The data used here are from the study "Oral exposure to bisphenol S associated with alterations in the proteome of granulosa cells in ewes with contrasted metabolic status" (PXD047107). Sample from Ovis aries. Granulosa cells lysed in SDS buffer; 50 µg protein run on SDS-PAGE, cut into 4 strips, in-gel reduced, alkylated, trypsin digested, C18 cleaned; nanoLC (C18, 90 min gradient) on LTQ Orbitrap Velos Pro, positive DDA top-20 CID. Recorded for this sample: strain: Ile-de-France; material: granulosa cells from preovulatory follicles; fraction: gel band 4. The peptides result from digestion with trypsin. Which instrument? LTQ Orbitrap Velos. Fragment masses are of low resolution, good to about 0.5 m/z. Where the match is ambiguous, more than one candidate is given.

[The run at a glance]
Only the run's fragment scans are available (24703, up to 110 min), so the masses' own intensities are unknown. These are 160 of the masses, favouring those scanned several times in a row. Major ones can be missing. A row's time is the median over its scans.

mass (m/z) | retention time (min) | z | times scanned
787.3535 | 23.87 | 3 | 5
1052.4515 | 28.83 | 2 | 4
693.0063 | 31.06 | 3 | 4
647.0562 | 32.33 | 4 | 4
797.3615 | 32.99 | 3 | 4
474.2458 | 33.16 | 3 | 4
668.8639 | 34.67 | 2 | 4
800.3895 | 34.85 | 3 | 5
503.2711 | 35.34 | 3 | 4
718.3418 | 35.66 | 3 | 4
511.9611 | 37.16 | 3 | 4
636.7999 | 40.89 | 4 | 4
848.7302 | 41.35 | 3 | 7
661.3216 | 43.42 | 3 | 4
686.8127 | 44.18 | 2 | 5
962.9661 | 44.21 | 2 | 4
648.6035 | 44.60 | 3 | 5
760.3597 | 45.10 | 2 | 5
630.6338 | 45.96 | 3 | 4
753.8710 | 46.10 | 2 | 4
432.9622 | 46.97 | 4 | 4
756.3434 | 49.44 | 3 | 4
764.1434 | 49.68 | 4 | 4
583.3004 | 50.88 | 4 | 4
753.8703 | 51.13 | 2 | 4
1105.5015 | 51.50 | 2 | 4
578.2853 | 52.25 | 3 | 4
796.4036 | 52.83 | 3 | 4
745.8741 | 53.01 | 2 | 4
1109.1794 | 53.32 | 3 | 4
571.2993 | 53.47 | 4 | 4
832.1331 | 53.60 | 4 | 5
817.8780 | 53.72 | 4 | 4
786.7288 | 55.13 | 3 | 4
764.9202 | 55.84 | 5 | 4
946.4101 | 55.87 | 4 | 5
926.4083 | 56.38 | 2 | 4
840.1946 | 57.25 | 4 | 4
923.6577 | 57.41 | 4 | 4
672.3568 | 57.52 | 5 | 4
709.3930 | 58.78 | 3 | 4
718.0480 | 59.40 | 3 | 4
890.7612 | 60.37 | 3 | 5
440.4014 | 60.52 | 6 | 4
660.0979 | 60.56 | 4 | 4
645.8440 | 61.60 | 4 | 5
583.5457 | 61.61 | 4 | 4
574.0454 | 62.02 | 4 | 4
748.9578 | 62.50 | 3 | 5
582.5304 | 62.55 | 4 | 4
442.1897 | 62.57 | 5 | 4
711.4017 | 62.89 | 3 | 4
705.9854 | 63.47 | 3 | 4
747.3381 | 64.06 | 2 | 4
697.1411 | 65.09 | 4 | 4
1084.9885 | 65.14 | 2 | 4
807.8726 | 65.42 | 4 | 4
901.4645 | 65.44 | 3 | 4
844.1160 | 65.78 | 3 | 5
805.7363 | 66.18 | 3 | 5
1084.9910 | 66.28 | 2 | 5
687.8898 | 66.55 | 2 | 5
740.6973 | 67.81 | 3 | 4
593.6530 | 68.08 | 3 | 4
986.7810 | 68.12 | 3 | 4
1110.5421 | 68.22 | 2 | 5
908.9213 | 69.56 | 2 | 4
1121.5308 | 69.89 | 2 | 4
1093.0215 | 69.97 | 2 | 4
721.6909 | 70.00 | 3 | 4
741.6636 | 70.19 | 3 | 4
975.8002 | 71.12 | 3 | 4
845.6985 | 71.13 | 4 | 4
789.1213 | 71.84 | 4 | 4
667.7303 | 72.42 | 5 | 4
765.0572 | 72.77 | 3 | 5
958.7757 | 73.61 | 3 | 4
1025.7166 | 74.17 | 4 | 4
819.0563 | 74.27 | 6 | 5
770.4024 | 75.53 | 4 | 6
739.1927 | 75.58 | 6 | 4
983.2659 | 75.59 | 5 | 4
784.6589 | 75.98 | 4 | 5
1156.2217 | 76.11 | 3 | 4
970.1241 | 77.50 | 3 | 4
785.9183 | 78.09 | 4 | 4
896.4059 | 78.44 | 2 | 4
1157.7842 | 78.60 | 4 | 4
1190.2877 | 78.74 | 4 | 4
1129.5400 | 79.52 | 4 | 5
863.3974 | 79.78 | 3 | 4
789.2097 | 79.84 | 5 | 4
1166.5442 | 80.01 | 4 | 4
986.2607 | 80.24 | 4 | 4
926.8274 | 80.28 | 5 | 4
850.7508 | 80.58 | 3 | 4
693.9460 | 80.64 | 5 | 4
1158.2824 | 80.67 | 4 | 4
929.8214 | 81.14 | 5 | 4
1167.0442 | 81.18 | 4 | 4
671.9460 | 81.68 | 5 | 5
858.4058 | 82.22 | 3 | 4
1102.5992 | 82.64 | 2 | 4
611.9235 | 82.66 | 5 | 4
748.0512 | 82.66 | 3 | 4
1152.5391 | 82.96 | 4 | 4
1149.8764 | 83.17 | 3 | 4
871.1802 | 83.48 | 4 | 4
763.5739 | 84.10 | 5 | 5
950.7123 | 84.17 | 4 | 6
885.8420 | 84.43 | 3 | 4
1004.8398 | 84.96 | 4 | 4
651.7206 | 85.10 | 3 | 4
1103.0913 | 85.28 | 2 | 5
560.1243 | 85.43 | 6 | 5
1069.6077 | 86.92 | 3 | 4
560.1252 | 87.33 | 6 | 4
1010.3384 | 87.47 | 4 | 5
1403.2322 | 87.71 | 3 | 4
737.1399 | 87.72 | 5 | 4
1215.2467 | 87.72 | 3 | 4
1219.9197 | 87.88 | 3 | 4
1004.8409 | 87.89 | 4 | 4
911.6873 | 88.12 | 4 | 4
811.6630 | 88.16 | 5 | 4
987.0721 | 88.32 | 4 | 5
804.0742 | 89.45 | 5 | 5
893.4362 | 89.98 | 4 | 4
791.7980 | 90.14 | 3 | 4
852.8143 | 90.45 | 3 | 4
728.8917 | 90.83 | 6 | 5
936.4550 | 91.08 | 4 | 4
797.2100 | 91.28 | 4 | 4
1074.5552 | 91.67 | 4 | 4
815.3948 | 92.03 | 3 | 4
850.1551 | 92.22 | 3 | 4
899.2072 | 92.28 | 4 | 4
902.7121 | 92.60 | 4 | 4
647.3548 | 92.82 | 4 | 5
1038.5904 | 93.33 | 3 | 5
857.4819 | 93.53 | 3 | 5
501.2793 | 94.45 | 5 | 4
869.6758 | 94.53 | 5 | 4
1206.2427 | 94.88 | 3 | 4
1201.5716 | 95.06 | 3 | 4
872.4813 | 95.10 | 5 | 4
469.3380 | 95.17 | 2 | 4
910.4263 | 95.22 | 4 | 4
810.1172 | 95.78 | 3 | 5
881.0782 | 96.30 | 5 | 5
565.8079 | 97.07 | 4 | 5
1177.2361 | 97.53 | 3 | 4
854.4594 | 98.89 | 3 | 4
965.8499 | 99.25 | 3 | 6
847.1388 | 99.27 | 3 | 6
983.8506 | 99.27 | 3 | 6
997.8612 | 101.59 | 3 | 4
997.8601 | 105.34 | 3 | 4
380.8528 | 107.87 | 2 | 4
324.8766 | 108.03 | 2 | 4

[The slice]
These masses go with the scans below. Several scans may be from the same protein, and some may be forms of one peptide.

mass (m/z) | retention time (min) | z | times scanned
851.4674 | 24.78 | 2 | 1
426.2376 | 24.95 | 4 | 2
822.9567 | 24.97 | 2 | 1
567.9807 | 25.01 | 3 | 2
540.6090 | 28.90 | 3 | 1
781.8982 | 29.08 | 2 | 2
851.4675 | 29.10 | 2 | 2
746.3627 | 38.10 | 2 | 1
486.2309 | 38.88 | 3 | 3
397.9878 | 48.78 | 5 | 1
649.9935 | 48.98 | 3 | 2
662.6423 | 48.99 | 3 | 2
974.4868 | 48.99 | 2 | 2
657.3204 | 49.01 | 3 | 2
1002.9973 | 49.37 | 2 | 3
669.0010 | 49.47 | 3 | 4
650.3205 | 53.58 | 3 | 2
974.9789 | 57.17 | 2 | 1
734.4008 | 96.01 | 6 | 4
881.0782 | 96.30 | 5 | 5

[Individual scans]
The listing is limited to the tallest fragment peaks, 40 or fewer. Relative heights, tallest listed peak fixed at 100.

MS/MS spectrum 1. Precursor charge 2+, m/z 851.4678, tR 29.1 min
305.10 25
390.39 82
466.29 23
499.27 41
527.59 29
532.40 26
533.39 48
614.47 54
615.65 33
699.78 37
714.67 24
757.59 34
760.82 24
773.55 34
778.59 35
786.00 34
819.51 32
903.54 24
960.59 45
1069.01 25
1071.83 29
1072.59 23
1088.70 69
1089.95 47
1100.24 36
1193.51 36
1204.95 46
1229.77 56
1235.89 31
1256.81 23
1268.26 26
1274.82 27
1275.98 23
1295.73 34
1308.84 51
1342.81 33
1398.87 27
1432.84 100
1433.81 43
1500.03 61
Peak annotations:
- 390.39: y3 +WGK
- 532.40: y5 +AA
- 960.59: y9
- 1088.70: y10 +K
- 1274.82: y12 +AD
- 1432.84: y14 +SA
- 773.55: y15^2+ +L
- 499.27: b5
- 614.47: b6 +D
- 778.59: b15^2+
- 1256.81: y12-H2O
- 1295.73: b13-NH3
- 1275.98: y12 iso1
- 1433.81: y14 iso1
Best candidate: (cam)-VLSAADKSNVKAAWGK - 90%

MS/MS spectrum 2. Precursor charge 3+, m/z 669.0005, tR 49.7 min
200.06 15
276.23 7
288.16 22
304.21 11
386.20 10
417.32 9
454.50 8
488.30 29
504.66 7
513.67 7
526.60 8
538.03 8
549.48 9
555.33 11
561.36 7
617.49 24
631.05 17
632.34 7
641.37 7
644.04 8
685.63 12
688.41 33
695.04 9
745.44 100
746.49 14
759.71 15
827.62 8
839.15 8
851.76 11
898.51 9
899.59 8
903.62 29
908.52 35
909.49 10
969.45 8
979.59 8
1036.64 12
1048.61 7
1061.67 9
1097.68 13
Peak annotations:
- 304.21: y2 +ER
- 417.32: y3 +L
- 488.30: y4 +A
- 617.49: y5 +E
- 688.41: y6 +A
- 745.44: y7 +G
- 908.52: y8 +Y
- 979.59: y9 +A
- 1036.64: y10 +G
- 903.62: y18^2+
- 200.06: b2 +(cam)-AA
- 386.20: b3 +W
- 898.51: b9
- 969.45: b10 +A
- 513.67: b11^2+ +G
- 1097.68: b12 +A
- 549.48: b12^2+
- 695.04: b15^2+ +YGA
- 759.71: b16^2+ +E
- 851.76: b18^2+ +AL
- 631.05: b13^2+ or y13-H2O^2+
- 746.49: y7 iso1
- 909.49: y8 iso1
Best candidate: (cam)-AAWGKVGGNAGAYGAEALER - 65% or AAWGK(cam)VGGNAGAYGAEALER - 5% or another sequence or form - 30%
The fragments leave the site open.

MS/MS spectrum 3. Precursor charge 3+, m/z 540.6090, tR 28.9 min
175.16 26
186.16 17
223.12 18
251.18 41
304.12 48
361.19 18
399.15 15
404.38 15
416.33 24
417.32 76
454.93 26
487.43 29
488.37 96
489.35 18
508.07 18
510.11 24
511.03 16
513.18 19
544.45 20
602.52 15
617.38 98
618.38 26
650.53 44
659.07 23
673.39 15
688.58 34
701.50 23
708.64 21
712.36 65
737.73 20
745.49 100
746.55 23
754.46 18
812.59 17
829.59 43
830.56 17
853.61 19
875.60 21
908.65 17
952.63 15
Peak annotations:
- 175.16: y1 +R
- 304.12: y2 +E
- 417.32: y3 +L
- 488.37: y4 +A
- 617.38: y5 +E
- 688.58: y6 +A
- 745.49: y7 +G
- 908.65: y8 +Y
- 454.93: y8^2+
- 186.16: b2 +GK
- 513.18: b6
- 712.36: b9 +AGA
- 875.60: b10 +Y
- 659.07: b15^2+
- 399.15: b5 or y3-H2O
- 602.52: b14^2+ or y12-H2O^2+
- 489.35: y4 iso1
- 618.38: y5 iso1
- 746.55: y7 iso1
Best candidate: GKVGGNAGAYGAEALER - 99%

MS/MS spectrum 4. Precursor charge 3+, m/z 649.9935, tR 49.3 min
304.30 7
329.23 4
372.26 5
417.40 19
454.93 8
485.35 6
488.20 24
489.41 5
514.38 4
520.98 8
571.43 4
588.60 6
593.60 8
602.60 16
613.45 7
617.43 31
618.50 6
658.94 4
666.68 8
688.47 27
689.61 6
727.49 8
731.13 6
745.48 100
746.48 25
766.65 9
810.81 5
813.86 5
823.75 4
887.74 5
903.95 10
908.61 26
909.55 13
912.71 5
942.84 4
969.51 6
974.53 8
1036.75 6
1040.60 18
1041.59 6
Compared with scan 3, the neutral mass is about 328.15 Da heavier. Recurring here: that scan's y2, y3, y5, y6, y7, y8 and y8^2+. Moved by the same mass: that scan's b2 to 514.38 (b5 here), b9 to 1040.60 (b12 here).
Peak annotations:
- 304.30: y2 +ER
- 417.40: y3 +L
- 617.43: y5 +EA
- 688.47: y6 +A
- 745.48: y7 +G
- 908.61: y8 +Y
- 454.93: y8^2+
- 1036.75: y10 +GA
- 903.95: y18^2+
- 329.23: b3 +AAW
- 514.38: b5 +GK
- 613.45: b6 +V
- 912.71: b10
- 969.51: b11 +G
- 485.35: b11^2+
- 1040.60: b12 +A
- 520.98: b12^2+
- 731.13: b16^2+
- 766.65: b17^2+ +A
- 887.74: b19^2+ +LE
- 602.60: b13^2+ or y12-H2O^2+
- 618.50: y5 iso1
- 689.61: y6 iso1
- 746.48: y7 iso1
- 909.55: y8 iso1
- 1041.59: b12 iso1
Best candidate: AAWGKVGGNAGAYGAEALER - 99%

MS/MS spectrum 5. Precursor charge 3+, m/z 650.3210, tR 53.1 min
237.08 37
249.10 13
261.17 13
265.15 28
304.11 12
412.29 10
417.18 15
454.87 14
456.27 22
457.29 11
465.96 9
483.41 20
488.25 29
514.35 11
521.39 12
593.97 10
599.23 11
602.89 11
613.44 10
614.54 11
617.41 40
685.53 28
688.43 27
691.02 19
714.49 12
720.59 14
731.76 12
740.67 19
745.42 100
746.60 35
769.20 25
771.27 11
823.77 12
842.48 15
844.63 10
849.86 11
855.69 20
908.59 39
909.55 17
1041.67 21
Relative to scan 4, this peptide measures about 0.98 Da heavier. Shared peaks include that scan's b12^2+, y2, y3, y5, y6, y7, y8 and y8^2+.
Peak annotations:
- 304.11: y2 +ER
- 417.18: y3 +L
- 488.25: y4 +A
- 617.41: y5 +E
- 688.43: y6 +A
- 745.42: y7 +G
- 908.59: y8 +Y
- 454.87: y8^2+
- 514.35: b5
- 613.44: b6 +V
- 842.48: b9 +GGN(deam)
- 1041.67: b12 +AGA
- 521.39: b12^2+
- 731.76: b16^2+
- 823.77: b18^2+ +AL
- 593.97: b13-H2O^2+
- 602.89: b13^2+ or y12-H2O^2+
- 746.60: y7 iso1
- 909.55: y8 iso1
Best candidate: AAWGKVGGN(deam)AGAYGAEALER - 90%

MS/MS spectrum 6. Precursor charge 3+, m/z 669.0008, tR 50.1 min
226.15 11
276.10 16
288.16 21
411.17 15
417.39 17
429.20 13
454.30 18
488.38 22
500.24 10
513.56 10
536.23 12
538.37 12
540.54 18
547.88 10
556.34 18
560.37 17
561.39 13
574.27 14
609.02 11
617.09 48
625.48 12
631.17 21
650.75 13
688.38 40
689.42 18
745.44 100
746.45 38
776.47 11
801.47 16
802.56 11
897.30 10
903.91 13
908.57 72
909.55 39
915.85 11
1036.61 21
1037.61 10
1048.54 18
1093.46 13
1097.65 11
Peak annotations:
- 417.39: y3 +LER
- 488.38: y4 +A
- 688.38: y6 +AE
- 745.44: y7 +G
- 908.57: y8 +Y
- 1036.61: y10 +GA
- 903.91: y18^2+
- 1097.65: b12
- 801.47: y17-H2O^2+
- 540.54: b12-H2O^2+
- 631.17: b13^2+ or y13-H2O^2+
- 689.42: y6 iso1
- 746.45: y7 iso1
- 909.55: y8 iso1
- 1037.61: y10 iso1
Best candidate: (cam)-AAWGKVGGNAGAYGAEALER - 40% or AAWGK(cam)VGGNAGAYGAEALER - 20% or another sequence or form - 40%
The fragments leave the site open.

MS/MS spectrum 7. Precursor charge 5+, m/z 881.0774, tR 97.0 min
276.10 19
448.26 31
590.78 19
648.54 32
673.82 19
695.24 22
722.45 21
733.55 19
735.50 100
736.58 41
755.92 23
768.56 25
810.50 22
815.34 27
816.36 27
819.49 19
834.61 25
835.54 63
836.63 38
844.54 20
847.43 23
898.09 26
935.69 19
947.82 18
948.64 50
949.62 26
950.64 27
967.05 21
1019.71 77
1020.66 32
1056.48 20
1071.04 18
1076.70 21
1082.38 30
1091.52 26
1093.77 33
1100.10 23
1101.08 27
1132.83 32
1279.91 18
Peak annotations: no assignments
Best candidate: none found

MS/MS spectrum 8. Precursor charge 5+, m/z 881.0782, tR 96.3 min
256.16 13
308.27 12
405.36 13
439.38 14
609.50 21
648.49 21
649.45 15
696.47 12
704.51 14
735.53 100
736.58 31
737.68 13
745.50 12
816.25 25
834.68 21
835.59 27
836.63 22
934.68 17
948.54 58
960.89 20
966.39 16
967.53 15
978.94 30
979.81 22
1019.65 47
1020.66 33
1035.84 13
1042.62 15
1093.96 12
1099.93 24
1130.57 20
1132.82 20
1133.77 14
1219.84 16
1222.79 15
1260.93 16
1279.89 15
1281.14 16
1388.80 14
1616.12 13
Peak annotations:
- 648.49: y6
- 735.53: y7 +S
- 834.68: y8 +V
- 948.54: y9 +N
- 1019.65: y10 +A
- 1132.82: y11 +L
- 1279.89: y12 +F
- 966.39: y18^2+
- 1099.93: y21^2+ +PAV
- 1281.14: y24^2+ +DFT
- 609.50: b5
- 835.59: b7 +LL
- 934.68: b8 +V
- 1219.84: b11 +TLA
- 978.94: b17^2+
- 960.89: b26^3+
- 704.51: b6-H2O or y13^2+
- 1035.84: b9 or b28-H2O^3+
- 736.58: y7 iso1
- 1020.66: y10 iso1
- 1133.77: y11 iso1
Best candidate: (cam)-LLSHTLLVTLAC(cam)HLPNDFTPAVHASLDKFLANVSTVLTSK - 25% or LLSH(cam)TLLVTLAC(cam)HLPNDFTPAVHASLDKFLANVSTVLTSK - 10% or another sequence or form - 65%
The fragments leave the site open.

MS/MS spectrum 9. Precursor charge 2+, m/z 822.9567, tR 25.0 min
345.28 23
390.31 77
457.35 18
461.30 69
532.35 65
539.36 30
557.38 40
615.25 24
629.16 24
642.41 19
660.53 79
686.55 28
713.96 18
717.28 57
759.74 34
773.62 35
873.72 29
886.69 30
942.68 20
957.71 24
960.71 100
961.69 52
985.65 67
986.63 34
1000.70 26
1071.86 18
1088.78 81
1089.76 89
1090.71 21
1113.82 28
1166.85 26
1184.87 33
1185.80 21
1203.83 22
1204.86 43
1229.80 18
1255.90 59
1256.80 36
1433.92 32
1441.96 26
Relative to scan 1, the neutral mass is about 57.02 Da lighter. Shared peaks include scan 1's y3, y5, y9, y10 and y15^2+. Moved by the same mass: that scan's b6 to 557.38.
Peak annotations:
- 390.31: y3 +WGK
- 461.30: y4 +A
- 532.35: y5 +A
- 660.53: y6 +K
- 759.74: y7 +V
- 873.72: y8 +N
- 960.71: y9 +S
- 1088.78: y10 +K
- 1203.83: y11 +D
- 717.28: y14^2+ +SAA
- 773.62: y15^2+ +L
- 557.38: b6
- 886.69: b9 +KSN
- 985.65: b10 +V
- 1113.82: b11 +K
- 1184.87: b12 +A
- 1255.90: b13 +A
- 1441.96: b14 +W
- 642.41: y6-H2O
- 942.68: y9-H2O
- 1071.86: y10-NH3
- 539.36: b6-H2O
- 1166.85: b12-H2O
- 957.71: a10
- 961.69: y9 iso1
- 986.63: b10 iso1
- 1185.80: b12 iso1
- 1256.80: b13 iso1
Best candidate: VLSAADKSNVKAAWGK - 99%

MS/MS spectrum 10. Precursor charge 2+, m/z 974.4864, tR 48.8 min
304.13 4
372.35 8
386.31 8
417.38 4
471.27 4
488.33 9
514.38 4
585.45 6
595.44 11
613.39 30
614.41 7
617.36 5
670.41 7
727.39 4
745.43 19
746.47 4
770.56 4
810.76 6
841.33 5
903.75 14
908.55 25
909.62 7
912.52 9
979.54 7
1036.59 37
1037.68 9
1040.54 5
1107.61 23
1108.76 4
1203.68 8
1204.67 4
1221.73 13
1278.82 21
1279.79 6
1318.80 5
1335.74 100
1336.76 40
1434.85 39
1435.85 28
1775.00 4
The same neutral mass as scan 4, at another charge. Shared peaks include that scan's b12, y2, y3, y5, y7, y8, y10 and y18^2+.
Peak annotations:
- 304.13: y2 +ER
- 417.38: y3 +L
- 488.33: y4 +A
- 617.36: y5 +E
- 745.43: y7 +GA
- 908.55: y8 +Y
- 979.54: y9 +A
- 1036.59: y10 +G
- 1107.61: y11 +A
- 1221.73: y12 +N
- 1278.82: y13 +G
- 1335.74: y14 +G
- 1434.85: y15 +V
- 810.76: y17^2+ +GK
- 903.75: y18^2+ +W
- 386.31: b4
- 514.38: b5 +K
- 613.39: b6 +V
- 912.52: b10
- 1040.54: b12 +GA
- 471.27: y4-NH3
- 1318.80: y14-NH3
- 595.44: b6-H2O
- 585.45: a6
- 614.41: b6 iso1
- 746.47: y7 iso1
- 909.62: y8 iso1
- 1037.68: y10 iso1
- 1108.76: y11 iso1
- 1279.79: y13 iso1
- 1336.76: y14 iso1
- 1435.85: y15 iso1
Best candidate: AAWGKVGGNAGAYGAEALER - 99%

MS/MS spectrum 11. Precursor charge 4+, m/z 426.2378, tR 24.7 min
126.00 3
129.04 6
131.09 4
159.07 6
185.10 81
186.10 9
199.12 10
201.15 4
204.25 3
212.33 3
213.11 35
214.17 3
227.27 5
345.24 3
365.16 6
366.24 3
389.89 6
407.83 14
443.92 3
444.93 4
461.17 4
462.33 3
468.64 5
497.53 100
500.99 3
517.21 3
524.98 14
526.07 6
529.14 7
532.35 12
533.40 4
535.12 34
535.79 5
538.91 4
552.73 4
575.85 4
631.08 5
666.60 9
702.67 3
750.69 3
Peak annotations:
- 204.25: y2 +GK
- 461.17: y4 +AW
- 532.35: y5 +A
- 631.08: y11^2+
- 666.60: y12^2+ +A
- 497.53: y14^3+ +SA
- 535.12: y15^3+ +L
- 213.11: b2 +VL
- 129.04: y1-H2O
- 185.10: a2
- 159.07: imm(W)
- 533.40: y5 iso1
Best candidate: VLSAADKSNVK(cam)AAWGK - 45% or VLSAADK(cam)SNVKAAWGK - 20% or another sequence or form - 35%
The fragments leave the site open.

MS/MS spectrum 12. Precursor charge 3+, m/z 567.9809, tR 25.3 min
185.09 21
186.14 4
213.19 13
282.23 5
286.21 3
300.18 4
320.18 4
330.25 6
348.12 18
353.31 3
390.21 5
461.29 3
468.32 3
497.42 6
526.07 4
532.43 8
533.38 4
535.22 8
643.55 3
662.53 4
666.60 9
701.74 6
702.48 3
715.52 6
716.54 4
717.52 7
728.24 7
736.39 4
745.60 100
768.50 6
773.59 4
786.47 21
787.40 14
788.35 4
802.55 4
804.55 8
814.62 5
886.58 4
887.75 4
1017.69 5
Compared with scan 9, the neutral mass is about 57.02 Da heavier. The peaks in common include scan 9's b9, y3, y4 and y5. Shifted by that mass, divided by the ion's charge: that scan's y6 to 717.52, y9 to 1017.69, y14^2+ to 745.60.
Peak annotations:
- 390.21: y3 +WGK
- 461.29: y4 +A
- 532.43: y5 +A
- 717.52: y6 +K(cam)
- 1017.69: y9 +SNV
- 666.60: y12^2+ +ADK
- 745.60: y14^2+ +SA
- 535.22: y15^3+ +L
- 213.19: b2 +VL
- 300.18: b3 +S
- 886.58: b9
- 282.23: b3-H2O
- 353.31: b4-H2O
- 185.09: a2
Best candidate: VLSAADKSNVK(cam)AAWGK - 70% or another sequence or form - 30%

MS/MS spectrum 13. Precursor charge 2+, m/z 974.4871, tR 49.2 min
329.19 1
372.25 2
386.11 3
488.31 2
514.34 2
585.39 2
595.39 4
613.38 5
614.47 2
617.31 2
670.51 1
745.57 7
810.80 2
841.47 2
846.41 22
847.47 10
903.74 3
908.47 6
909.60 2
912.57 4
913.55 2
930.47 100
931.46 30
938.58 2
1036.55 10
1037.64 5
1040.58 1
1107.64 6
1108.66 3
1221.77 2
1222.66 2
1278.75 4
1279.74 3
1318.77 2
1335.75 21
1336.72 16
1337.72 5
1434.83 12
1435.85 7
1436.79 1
Same neutral mass as scan 4, in a different charge state and at about the same time. Shared peaks include scan 4's b6, b10, b12, y5, y7, y8, y10 and y18^2+.
Peak annotations:
- 488.31: y4
- 617.31: y5 +E
- 745.57: y7 +GA
- 908.47: y8 +Y
- 1036.55: y10 +GA
- 1107.64: y11 +A
- 1278.75: y13 +GN
- 1335.75: y14 +G
- 1434.83: y15 +V
- 903.74: y18^2+ +WGK
- 329.19: b3 +AAW
- 386.11: b4 +G
- 514.34: b5 +K
- 613.38: b6 +V
- 841.47: b9 +GGN
- 912.57: b10 +A
- 1040.58: b12 +GA
- 595.39: b6-H2O
- 614.47: b6 iso1
- 909.60: y8 iso1
- 913.55: b10 iso1
- 1037.64: y10 iso1
- 1108.66: y11 iso1
- 1279.74: y13 iso1
- 1336.72: y14 iso1
- 1435.85: y15 iso1
Best candidate: AAWGKVGGNAGAYGAEALER - 99%

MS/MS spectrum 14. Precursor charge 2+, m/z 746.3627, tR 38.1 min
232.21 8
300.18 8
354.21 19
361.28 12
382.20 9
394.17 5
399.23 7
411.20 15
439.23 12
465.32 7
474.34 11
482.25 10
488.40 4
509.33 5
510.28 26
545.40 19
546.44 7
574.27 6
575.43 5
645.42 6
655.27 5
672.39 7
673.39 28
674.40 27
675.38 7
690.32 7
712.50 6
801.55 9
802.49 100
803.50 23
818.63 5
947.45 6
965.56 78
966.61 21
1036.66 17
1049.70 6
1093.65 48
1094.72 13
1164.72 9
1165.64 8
Peak annotations:
- 361.28: y2 +E(cam)R
- 474.34: y3 +L
- 545.40: y4 +A
- 674.40: y5 +E
- 802.49: y7 +GA
- 965.56: y8 +Y
- 1036.66: y9 +A
- 1093.65: y10 +G
- 1164.72: y11 +A
- 399.23: b5
- 690.32: b8 +GAY
- 818.63: b10 +GA
- 382.20: b5-NH3
- 439.23: b6-NH3
- 509.33: b7-H2O
- 510.28: b7-NH3
- 672.39: b8-H2O
- 673.39: b8-NH3
- 300.18: a4
- 546.44: y4 iso1
- 675.38: y5 iso1
- 803.50: y7 iso1
- 966.61: y8 iso1
- 1094.72: y10 iso1
- 1165.64: y11 iso1
Best candidate: VGGNAGAYGAEALE(cam)R - 65% or another sequence or form - 35%

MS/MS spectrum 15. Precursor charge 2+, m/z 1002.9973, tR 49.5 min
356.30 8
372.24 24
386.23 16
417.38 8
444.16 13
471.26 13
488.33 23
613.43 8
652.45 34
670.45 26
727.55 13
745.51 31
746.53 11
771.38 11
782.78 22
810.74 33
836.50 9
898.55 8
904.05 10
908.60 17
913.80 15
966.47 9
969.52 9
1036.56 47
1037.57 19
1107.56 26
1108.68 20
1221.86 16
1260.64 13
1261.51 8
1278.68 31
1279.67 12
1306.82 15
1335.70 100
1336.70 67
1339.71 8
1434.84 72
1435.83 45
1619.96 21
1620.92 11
Compared with scan 13, this peptide measures about 57.02 Da heavier. Shared peaks include scan 13's y4, y7, y8, y10, y11, y13, y14 and y15. Shifted by that mass: scan 13's b3 to 386.23, b6 to 670.45, b9 to 898.55, b10 to 969.52.
Peak annotations:
- 417.38: y3 +LER
- 488.33: y4 +A
- 745.51: y7 +GAE
- 908.60: y8 +Y
- 1036.56: y10 +GA
- 1107.56: y11 +A
- 1278.68: y13 +GN
- 1335.70: y14 +G
- 1434.84: y15 +V
- 1619.96: y17 +GK
- 810.74: y17^2+
- 386.23: b3 +(cam)-AAW
- 670.45: b6 +GKV
- 727.55: b7 +G
- 898.55: b9 +GN
- 969.52: b10 +A
- 1260.64: b13 +GAY
- 471.26: y4-NH3
- 652.45: b6-H2O
- 746.53: y7 iso1
- 1037.57: y10 iso1
- 1108.68: y11 iso1
- 1261.51: b13 iso1
- 1279.67: y13 iso1
- 1336.70: y14 iso1
- 1435.83: y15 iso1
- 1620.92: y17 iso1
Best candidate: (cam)-AAWGKVGGNAGAYGAEALER - 65% or AAWGK(cam)VGGNAGAYGAEALER - 5% or another sequence or form - 30%
The fragments leave the site open.

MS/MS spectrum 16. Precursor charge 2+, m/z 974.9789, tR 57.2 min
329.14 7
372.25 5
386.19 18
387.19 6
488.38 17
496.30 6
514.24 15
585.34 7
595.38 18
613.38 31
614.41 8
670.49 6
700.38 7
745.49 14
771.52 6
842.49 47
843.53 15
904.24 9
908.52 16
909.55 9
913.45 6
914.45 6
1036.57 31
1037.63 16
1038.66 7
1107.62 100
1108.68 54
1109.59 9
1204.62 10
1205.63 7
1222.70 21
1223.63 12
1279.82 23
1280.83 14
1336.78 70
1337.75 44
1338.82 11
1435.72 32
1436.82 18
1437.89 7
Same neutral mass as scan 5, in a different charge state, but 4 min later. Shared peaks include that scan's b5, b6, b9, y4, y7 and y8.
Peak annotations:
- 488.38: y4
- 745.49: y7 +GAE
- 908.52: y8 +Y
- 1036.57: y10 +GA
- 1107.62: y11 +A
- 1222.70: y12 +N(deam)
- 1279.82: y13 +G
- 1336.78: y14 +G
- 1435.72: y15 +V
- 904.24: y18^2+ +WGK
- 329.14: b3 +AAW
- 386.19: b4 +G
- 514.24: b5 +K
- 613.38: b6 +V
- 842.49: b9 +GGN(deam)
- 913.45: b10 +A
- 1204.62: b13 +GAY
- 496.30: b5-H2O
- 595.38: b6-H2O
- 585.34: a6
- 387.19: b4 iso1
- 614.41: b6 iso1
- 843.53: b9 iso1
- 909.55: y8 iso1
- 1037.63: y10 iso1
- 1108.68: y11 iso1
- 1223.63: y12 iso1
- 1280.83: y13 iso1
- 1337.75: y14 iso1
- 1436.82: y15 iso1
Best candidate: AAWGKVGGN(deam)AGAYGAEALER - 99%

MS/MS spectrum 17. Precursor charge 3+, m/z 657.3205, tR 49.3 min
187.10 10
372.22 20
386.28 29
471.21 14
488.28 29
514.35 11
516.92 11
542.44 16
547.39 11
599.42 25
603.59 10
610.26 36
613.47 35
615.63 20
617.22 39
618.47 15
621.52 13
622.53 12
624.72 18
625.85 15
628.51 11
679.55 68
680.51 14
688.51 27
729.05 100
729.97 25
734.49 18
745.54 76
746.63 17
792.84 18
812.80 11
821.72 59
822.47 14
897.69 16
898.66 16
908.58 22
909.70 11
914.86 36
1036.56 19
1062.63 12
Peak annotations: no assignments
Best candidate: none found

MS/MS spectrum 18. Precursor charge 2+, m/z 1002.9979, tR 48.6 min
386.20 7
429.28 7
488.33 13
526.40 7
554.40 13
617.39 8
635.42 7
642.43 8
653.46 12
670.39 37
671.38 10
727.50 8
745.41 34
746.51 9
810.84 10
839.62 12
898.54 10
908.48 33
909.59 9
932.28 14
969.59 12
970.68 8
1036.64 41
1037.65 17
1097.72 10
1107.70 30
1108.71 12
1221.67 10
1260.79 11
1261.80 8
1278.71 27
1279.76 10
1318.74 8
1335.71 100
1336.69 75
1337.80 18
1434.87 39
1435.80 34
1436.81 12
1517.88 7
Peak annotations:
- 488.33: y4
- 617.39: y5 +E
- 745.41: y7 +GA
- 908.48: y8 +Y
- 1036.64: y10 +GA
- 1107.70: y11 +A
- 1221.67: y12 +N
- 1278.71: y13 +G
- 1335.71: y14 +G
- 1434.87: y15 +V
- 810.84: y17^2+ +GK
- 386.20: b3 +(cam)-AAW
- 670.39: b6 +GKV
- 898.54: b9 +GGN
- 969.59: b10 +A
- 1097.72: b12 +GA
- 1260.79: b13 +Y
- 1517.88: b16 +GAE
- 1318.74: y14-NH3
- 554.40: b5-NH3
- 653.46: b6-NH3
- 642.43: a6
- 746.51: y7 iso1
- 909.59: y8 iso1
- 970.68: b10 iso1
- 1037.65: y10 iso1
- 1108.71: y11 iso1
- 1261.80: b13 iso1
- 1279.76: y13 iso1
- 1336.69: y14 iso1
- 1435.80: y15 iso1
Best candidate: (cam)-AAWGKVGGNAGAYGAEALER - 35% or AAWGK(cam)VGGNAGAYGAEALER - 35% or another sequence or form - 30%
The fragments leave the site open.

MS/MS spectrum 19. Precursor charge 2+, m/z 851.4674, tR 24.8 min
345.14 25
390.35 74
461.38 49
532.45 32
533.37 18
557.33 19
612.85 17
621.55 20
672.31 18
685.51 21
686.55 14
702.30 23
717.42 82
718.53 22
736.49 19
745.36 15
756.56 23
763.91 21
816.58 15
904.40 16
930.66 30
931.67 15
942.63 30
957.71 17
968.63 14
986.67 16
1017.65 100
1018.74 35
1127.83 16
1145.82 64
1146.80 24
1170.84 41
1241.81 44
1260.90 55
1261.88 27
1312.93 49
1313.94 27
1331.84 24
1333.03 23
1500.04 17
Compared with scan 9, the neutral mass is about 57.02 Da heavier. Shared peaks include scan 9's b6, y3, y4 and y5. Moved by the same mass: that scan's b11 to 1170.84, b12 to 1241.81, b13 to 1312.93, y6 to 717.42, y7 to 816.58.
Peak annotations:
- 390.35: y3 +WGK
- 461.38: y4 +A
- 532.45: y5 +A
- 717.42: y6 +K(cam)
- 816.58: y7 +V
- 930.66: y8 +N
- 1017.65: y9 +S
- 1145.82: y10 +K
- 1260.90: y11 +D
- 1331.84: y12 +A
- 702.30: y13^2+ +A
- 557.33: b6
- 685.51: b7 +K
- 1170.84: b11
- 1241.81: b12 +A
- 621.55: b12^2+
- 1312.93: b13 +A
- 1127.83: y10-H2O
- 736.49: y14-H2O^2+
- 968.63: b10-NH3
- 957.71: a10
- 718.53: y6 iso1
- 931.67: y8 iso1
- 1018.74: y9 iso1
- 1146.80: y10 iso1
- 1261.88: y11 iso1
- 1313.94: b13 iso1
- 1333.03: y12 iso1
Best candidate: VLSAADKSNVK(cam)AAWGK - 90%

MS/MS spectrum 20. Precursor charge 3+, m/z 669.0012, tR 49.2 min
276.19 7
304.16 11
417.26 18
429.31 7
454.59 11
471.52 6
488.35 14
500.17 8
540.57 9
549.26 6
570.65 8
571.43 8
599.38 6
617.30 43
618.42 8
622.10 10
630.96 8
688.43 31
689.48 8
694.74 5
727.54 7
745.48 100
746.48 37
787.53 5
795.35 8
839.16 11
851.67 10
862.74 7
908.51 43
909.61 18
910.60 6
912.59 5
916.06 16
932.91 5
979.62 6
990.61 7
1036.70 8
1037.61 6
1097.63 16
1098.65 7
Peak annotations:
- 304.16: y2 +ER
- 417.26: y3 +L
- 488.35: y4 +A
- 617.30: y5 +E
- 688.43: y6 +A
- 745.48: y7 +G
- 908.51: y8 +Y
- 979.62: y9 +A
- 1036.70: y10 +G
- 727.54: b7
- 1097.63: b12
- 549.26: b12^2+
- 851.67: b18^2+
- 916.06: b19^2+ +E
- 599.38: y5-H2O
- 622.10: b13-H2O^2+
- 540.57: b12-H2O^2+ or y17^3+
- 618.42: y5 iso1
- 689.48: y6 iso1
- 746.48: y7 iso1
- 909.61: y8 iso1
- 1037.61: y10 iso1
- 1098.65: b12 iso1
Best candidate: (cam)-AAWGKVGGNAGAYGAEALER - 40% or AAWGK(cam)VGGNAGAYGAEALER - 30% or another sequence or form - 30%
The fragments leave the site open.

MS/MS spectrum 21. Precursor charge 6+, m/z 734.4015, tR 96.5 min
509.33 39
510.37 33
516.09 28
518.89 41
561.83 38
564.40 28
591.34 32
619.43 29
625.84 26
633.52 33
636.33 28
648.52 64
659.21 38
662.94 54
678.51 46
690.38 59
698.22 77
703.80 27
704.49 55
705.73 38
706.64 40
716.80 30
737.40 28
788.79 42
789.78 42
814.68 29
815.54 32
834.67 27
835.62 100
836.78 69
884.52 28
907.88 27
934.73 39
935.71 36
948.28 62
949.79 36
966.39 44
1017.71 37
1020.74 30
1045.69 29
Peak annotations:
- 648.52: y6
- 834.67: y8 +VS
- 835.62: b7
- 934.73: b8 +V
- 815.54: b14^2+
- 836.78: b7 iso1
Best candidate: (cam)-LLSHTLLVTLAC(cam)HLPNDFTPAVHASLDKFLANVSTVLTSK - 25% or LLSH(cam)TLLVTLAC(cam)HLPNDFTPAVHASLDKFLANVSTVLTSK - 10% or another sequence or form - 65%
The fragments leave the site open.

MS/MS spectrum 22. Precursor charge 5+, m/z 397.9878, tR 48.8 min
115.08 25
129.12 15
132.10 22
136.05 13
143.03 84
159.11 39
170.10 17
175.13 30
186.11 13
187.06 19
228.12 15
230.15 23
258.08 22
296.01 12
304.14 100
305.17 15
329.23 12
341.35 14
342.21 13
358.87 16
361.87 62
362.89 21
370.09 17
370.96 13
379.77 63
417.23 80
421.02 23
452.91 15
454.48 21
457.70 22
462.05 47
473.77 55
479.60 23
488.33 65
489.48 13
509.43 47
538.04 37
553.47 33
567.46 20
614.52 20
Relative to scan 4, the neutral mass is about 37.94 Da heavier. Shared peaks include scan 4's b3, y2 and y3. Shifted by that mass, divided by the ion's charge: scan 4's y8^2+ to 473.77.
Peak annotations:
- 175.13: y1 +R
- 304.14: y2 +E
- 417.23: y3 +L
- 488.33: y4 +A
- 473.77: y8^2+
- 509.43: y9^2+ +A
- 538.04: y10^2+ +G
- 553.47: y17^3+
- 143.03: b2 +AA
- 329.23: b3 +W
- 115.08: a2
- 136.05: imm(Y)
- 159.11: imm(W)
- 489.48: y4 iso1
Best candidate: AAWGKVGGNAGAYGAEALER + a calcium ion in place of two protons (+37.947 Da) (site open) - 90%

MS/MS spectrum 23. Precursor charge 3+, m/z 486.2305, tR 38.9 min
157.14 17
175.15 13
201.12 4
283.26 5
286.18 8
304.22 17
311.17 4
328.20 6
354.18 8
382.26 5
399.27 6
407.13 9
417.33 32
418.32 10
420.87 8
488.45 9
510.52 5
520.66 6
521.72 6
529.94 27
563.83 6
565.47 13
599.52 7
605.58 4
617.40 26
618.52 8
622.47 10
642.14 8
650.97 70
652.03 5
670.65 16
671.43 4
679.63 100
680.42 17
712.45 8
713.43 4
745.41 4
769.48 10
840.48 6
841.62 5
Peak annotations: no assignments
Best candidate: no reliable match

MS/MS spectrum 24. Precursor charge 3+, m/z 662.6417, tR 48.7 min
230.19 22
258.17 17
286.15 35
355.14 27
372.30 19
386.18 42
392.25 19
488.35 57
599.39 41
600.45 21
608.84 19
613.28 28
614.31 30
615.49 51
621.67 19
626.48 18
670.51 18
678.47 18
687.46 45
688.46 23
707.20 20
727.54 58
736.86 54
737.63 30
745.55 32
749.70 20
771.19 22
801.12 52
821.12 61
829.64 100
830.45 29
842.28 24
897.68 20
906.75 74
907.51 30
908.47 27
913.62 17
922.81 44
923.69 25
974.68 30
Peak annotations: no assignments
Best candidate: no reliable match

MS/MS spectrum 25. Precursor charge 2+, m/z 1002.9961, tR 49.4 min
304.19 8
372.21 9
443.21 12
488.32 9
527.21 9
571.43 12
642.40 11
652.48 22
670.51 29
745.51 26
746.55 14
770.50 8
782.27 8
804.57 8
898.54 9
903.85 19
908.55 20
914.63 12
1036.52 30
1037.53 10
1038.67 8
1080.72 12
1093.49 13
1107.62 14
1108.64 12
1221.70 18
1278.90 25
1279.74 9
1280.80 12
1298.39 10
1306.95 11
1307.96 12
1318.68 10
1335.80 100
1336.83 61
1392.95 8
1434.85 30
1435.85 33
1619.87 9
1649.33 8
Against scan 13, this peptide measures about 57.02 Da heavier. Shared peaks include that scan's y7, y8, y10, y11, y13, y14, y15 and y18^2+. Moved by the same mass: that scan's b4 to 443.21, b5 to 571.43, b6 to 670.51, b9 to 898.54.
Peak annotations:
- 304.19: y2 +ER
- 488.32: y4 +AL
- 745.51: y7 +GAE
- 908.55: y8 +Y
- 1036.52: y10 +GA
- 1107.62: y11 +A
- 1221.70: y12 +N
- 1278.90: y13 +G
- 1335.80: y14 +G
- 1434.85: y15 +V
- 782.27: y16^2+ +K
- 1619.87: y17 +G
- 903.85: y18^2+ +W
- 443.21: b4
- 571.43: b5 +K
- 670.51: b6 +V
- 898.54: b9 +GGN
- 1318.68: y14-NH3
- 652.48: b6-H2O
- 1080.72: b12-NH3
- 642.40: a6
- 746.55: y7 iso1
- 1037.53: y10 iso1
- 1108.64: y11 iso1
- 1279.74: y13 iso1
- 1336.83: y14 iso1
- 1435.85: y15 iso1
Best candidate: (cam)-AAWGKVGGNAGAYGAEALER - 70% or another sequence or form - 30%

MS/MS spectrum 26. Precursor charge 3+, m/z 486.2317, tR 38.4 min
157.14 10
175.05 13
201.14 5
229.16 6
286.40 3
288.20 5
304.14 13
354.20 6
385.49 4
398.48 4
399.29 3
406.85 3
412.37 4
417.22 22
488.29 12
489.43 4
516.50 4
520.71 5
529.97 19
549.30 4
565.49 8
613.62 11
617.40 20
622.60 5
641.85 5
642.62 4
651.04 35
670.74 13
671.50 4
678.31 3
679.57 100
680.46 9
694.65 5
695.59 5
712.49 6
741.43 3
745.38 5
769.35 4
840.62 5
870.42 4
Peak annotations: no assignments
Best candidate: unassigned

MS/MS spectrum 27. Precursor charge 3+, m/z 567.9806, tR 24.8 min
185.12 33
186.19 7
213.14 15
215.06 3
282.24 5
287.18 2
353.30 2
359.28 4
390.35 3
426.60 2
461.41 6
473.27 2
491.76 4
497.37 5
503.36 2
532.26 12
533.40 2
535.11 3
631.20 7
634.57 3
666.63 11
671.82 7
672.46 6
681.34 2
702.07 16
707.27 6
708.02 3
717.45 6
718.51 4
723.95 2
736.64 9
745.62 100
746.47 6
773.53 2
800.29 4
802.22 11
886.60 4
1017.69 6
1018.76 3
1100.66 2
Same neutral mass as scan 19, in a different charge state and at about the same time. Shared peaks include that scan's y3, y4, y5, y6, y9 and y13^2+.
Peak annotations:
- 390.35: y3 +WGK
- 461.41: y4 +A
- 532.26: y5 +A
- 717.45: y6 +K(cam)
- 359.28: y6^2+
- 1017.69: y9 +SNV
- 631.20: y11^2+ +DK
- 666.63: y12^2+ +A
- 702.07: y13^2+ +A
- 745.62: y14^2+ +S
- 802.22: y15^2+ +L
- 213.14: b2 +VL
- 886.60: b9
- 736.64: y14-H2O^2+
- 282.24: b3-H2O
- 353.30: b4-H2O
- 185.12: a2
- 533.40: y5 iso1
- 718.51: y6 iso1
- 1018.76: y9 iso1
Best candidate: VLSAADKSNVK(cam)AAWGK - 90%

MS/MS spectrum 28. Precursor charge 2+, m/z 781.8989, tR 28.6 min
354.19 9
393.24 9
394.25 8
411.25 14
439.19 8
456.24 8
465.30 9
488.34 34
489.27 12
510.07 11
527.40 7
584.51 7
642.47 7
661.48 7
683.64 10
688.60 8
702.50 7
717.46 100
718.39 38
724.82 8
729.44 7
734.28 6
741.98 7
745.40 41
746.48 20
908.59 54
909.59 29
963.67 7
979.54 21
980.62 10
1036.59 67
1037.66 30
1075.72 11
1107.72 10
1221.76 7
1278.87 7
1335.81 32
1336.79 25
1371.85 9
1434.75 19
Against scan 3, this peptide measures about 57.02 Da lighter. The peaks in common include scan 3's y4, y6, y7 and y8. Shifted by that mass: that scan's b6 to 456.24 (b5 here).
Peak annotations:
- 488.34: y4
- 688.60: y6 +AE
- 745.40: y7 +G
- 908.59: y8 +Y
- 979.54: y9 +A
- 1036.59: y10 +G
- 1107.72: y11 +A
- 1221.76: y12 +N
- 1278.87: y13 +G
- 1335.81: y14 +G
- 1434.75: y15 +V
- 456.24: b5
- 527.40: b6 +A
- 584.51: b7 +G
- 1075.72: b12
- 439.19: b5-NH3
- 1371.85: b15-NH3
- 489.27: y4 iso1
- 746.48: y7 iso1
- 909.59: y8 iso1
- 980.62: y9 iso1
- 1037.66: y10 iso1
- 1336.79: y14 iso1
Best candidate: KVGGNAGAYGAEALER - 99%

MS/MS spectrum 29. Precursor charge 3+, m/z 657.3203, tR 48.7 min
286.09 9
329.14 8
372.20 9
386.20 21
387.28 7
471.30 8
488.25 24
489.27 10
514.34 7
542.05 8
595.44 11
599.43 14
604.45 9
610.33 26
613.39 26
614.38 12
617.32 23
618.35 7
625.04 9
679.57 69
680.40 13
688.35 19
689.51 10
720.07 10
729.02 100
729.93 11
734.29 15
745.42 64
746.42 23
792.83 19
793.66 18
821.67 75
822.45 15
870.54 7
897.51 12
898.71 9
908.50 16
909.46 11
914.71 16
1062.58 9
Peak annotations: no assignments
Best candidate: no confident match

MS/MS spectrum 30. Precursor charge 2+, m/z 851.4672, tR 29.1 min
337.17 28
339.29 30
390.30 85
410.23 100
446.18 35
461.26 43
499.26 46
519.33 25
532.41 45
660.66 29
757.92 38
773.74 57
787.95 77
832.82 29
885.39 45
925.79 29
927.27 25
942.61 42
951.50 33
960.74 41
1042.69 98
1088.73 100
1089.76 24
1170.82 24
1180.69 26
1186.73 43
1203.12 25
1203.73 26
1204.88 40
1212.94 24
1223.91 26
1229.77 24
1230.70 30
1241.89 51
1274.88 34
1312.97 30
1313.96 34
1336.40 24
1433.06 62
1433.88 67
Same neutral mass as scan 27, in a different charge state, but 4 min later. A modification may sit on another residue here, which would move the fragments between the two sites. Recurring here: scan 27's y3, y4 and y5.
Peak annotations:
- 390.30: y3 +WGK
- 461.26: y4 +A
- 532.41: y5 +A
- 660.66: y6 +K
- 960.74: y9 +SNV
- 1088.73: y10 +K
- 1203.73: y11 +D
- 1274.88: y12 +A
- 1433.06: y14 +SA
- 773.74: y15^2+ +L
- 499.26: b5
- 1042.69: b10
- 1170.82: b11 +K
- 1241.89: b12 +A
- 1312.97: b13 +A
- 339.29: b3-H2O
- 410.23: b4-H2O
- 925.79: b9-H2O
- 1223.91: b12-H2O
- 1089.76: y10 iso1
- 1433.88: y14 iso1
Best candidate: (cam)-VLSAADKSNVKAAWGK - 90%

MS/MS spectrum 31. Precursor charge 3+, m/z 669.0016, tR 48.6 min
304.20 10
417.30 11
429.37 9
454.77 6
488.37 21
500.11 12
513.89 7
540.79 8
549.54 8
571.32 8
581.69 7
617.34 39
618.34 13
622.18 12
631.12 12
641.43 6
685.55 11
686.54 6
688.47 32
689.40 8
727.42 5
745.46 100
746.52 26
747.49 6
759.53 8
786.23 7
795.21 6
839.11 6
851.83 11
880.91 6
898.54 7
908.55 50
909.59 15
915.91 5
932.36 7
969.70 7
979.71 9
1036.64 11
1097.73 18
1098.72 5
Against scan 13, the neutral mass is about 57.02 Da heavier. The peaks in common include scan 13's y4, y5, y7, y8 and y10. Shifted by that mass: scan 13's b5 to 571.32, b9 to 898.54, b10 to 969.70, b12 to 1097.73.
Peak annotations:
- 304.20: y2 +ER
- 417.30: y3 +L
- 488.37: y4 +A
- 617.34: y5 +E
- 688.47: y6 +A
- 745.46: y7 +G
- 908.55: y8 +Y
- 454.77: y8^2+
- 979.71: y9 +A
- 1036.64: y10 +G
- 839.11: y17^2+
- 571.32: b5
- 898.54: b9
- 969.70: b10 +A
- 513.89: b11^2+ +G
- 1097.73: b12 +A
- 549.54: b12^2+
- 759.53: b16^2+
- 795.21: b17^2+ +A
- 851.83: b18^2+ +L
- 915.91: b19^2+ +E
- 631.12: b13^2+ or y13-H2O^2+
- 618.34: y5 iso1
- 689.40: y6 iso1
- 746.52: y7 iso1
- 909.59: y8 iso1
- 1098.72: b12 iso1
Best candidate: AAWGK(cam)VGGNAGAYGAEALER - 50% or (cam)-AAWGKVGGNAGAYGAEALER - 20% or another sequence or form - 30%
The fragments leave the site open.

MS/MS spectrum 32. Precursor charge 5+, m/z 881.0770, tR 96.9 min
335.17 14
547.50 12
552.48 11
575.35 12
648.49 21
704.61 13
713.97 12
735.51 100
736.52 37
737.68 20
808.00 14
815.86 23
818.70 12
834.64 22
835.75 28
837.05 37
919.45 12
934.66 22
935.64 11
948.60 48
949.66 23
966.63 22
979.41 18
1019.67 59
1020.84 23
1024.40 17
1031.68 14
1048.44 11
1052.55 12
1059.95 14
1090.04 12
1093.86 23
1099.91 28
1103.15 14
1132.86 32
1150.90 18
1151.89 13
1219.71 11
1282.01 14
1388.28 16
Peak annotations:
- 335.17: y3 +TSK
- 547.50: y5 +VL
- 648.49: y6 +T
- 735.51: y7 +S
- 834.64: y8 +V
- 948.60: y9 +N
- 1019.67: y10 +A
- 1132.86: y11 +L
- 1099.91: y21^2+
- 934.66: b8
- 1219.71: b11 +TLA
- 736.52: y7 iso1
- 935.64: b8 iso1
- 949.66: y9 iso1
- 1020.84: y10 iso1
Best candidate: (cam)-LLSHTLLVTLAC(cam)HLPNDFTPAVHASLDKFLANVSTVLTSK - 15% or LLSH(cam)TLLVTLAC(cam)HLPNDFTPAVHASLDKFLANVSTVLTSK - 10% or another sequence or form - 75%
The fragments leave the site open.

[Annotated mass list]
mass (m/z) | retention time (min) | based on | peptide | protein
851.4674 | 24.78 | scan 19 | VLSAADKSNVK(cam)AAWGK | Hemoglobin subunit alpha-1/2 (P68240) (or a close relative)
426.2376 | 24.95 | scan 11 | VLSAADKSNVK(cam)AAWGK (only a guess) | Hemoglobin subunit alpha-1/2 (P68240) (or a close relative), if the peptide is right
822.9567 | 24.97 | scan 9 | VLSAADKSNVKAAWGK | Hemoglobin subunit alpha-1/2 (P68240) (or a close relative)
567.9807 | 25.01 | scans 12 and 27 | VLSAADKSNVK(cam)AAWGK | Hemoglobin subunit alpha-1/2 (P68240) (or a close relative)
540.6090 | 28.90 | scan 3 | GKVGGNAGAYGAEALER | Hemoglobin subunit alpha-1/2 (P68240) (or a close relative)
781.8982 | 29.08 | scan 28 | KVGGNAGAYGAEALER | Hemoglobin subunit alpha-1/2 (P68240) (or a close relative)
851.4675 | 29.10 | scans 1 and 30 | (cam)-VLSAADKSNVKAAWGK | Hemoglobin subunit alpha-1/2 (P68240) (or a close relative)
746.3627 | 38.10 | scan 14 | VGGNAGAYGAEALE(cam)R (uncertain) | Hemoglobin subunit alpha-1/2 (P68240) (or a close relative), if the peptide is right
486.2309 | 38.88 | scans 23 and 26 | no label | -
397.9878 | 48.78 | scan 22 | AAWGKVGGNAGAYGAEALER plus a calcium ion in place of two protons (+37.947 Da), site not determined | Hemoglobin subunit alpha-1/2 (P68240) (or a close relative)
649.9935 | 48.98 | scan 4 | AAWGKVGGNAGAYGAEALER | Hemoglobin subunit alpha-1/2 (P68240) (or a close relative)
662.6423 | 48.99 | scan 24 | no label | -
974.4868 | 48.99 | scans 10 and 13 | AAWGKVGGNAGAYGAEALER | Hemoglobin subunit alpha-1/2 (P68240) (or a close relative)
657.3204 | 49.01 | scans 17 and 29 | no label | -
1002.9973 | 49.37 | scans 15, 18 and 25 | (cam)-AAWGKVGGNAGAYGAEALER (uncertain) | Hemoglobin subunit alpha-1/2 (P68240) (or a close relative), if the peptide is right
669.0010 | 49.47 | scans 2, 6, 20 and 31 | (cam)-AAWGKVGGNAGAYGAEALER (uncertain) | Hemoglobin subunit alpha-1/2 (P68240) (or a close relative), if the peptide is right
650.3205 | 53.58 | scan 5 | AAWGKVGGN(deam)AGAYGAEALER | Hemoglobin subunit alpha-1/2 (P68240) (or a close relative)
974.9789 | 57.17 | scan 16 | AAWGKVGGN(deam)AGAYGAEALER | Hemoglobin subunit alpha-1/2 (P68240) (or a close relative)
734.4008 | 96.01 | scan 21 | (cam)-LLSHTLLVTLAC(cam)HLPNDFTPAVHASLDKFLANVSTVLTSK (only a guess) | a variant or close relative of Hemoglobin subunit alpha-1/2 (P68240), if the peptide is right
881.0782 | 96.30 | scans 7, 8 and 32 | (cam)-LLSHTLLVTLAC(cam)HLPNDFTPAVHASLDKFLANVSTVLTSK (only a guess) | a variant or close relative of Hemoglobin subunit alpha-1/2 (P68240), if the peptide is right

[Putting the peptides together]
- Scans 1, 3, 4, 5, 9, 10, 13, 16, 19, 22, 27, 28 and 30: 4 peptides of Hemoglobin subunit alpha-1/2 (P68240). These scans cover residues 2-32 of its 142 residues. Scans 2, 6, 8, 11, 12, 14, 15, 18, 20, 21, 25, 31 and 32 may belong here too.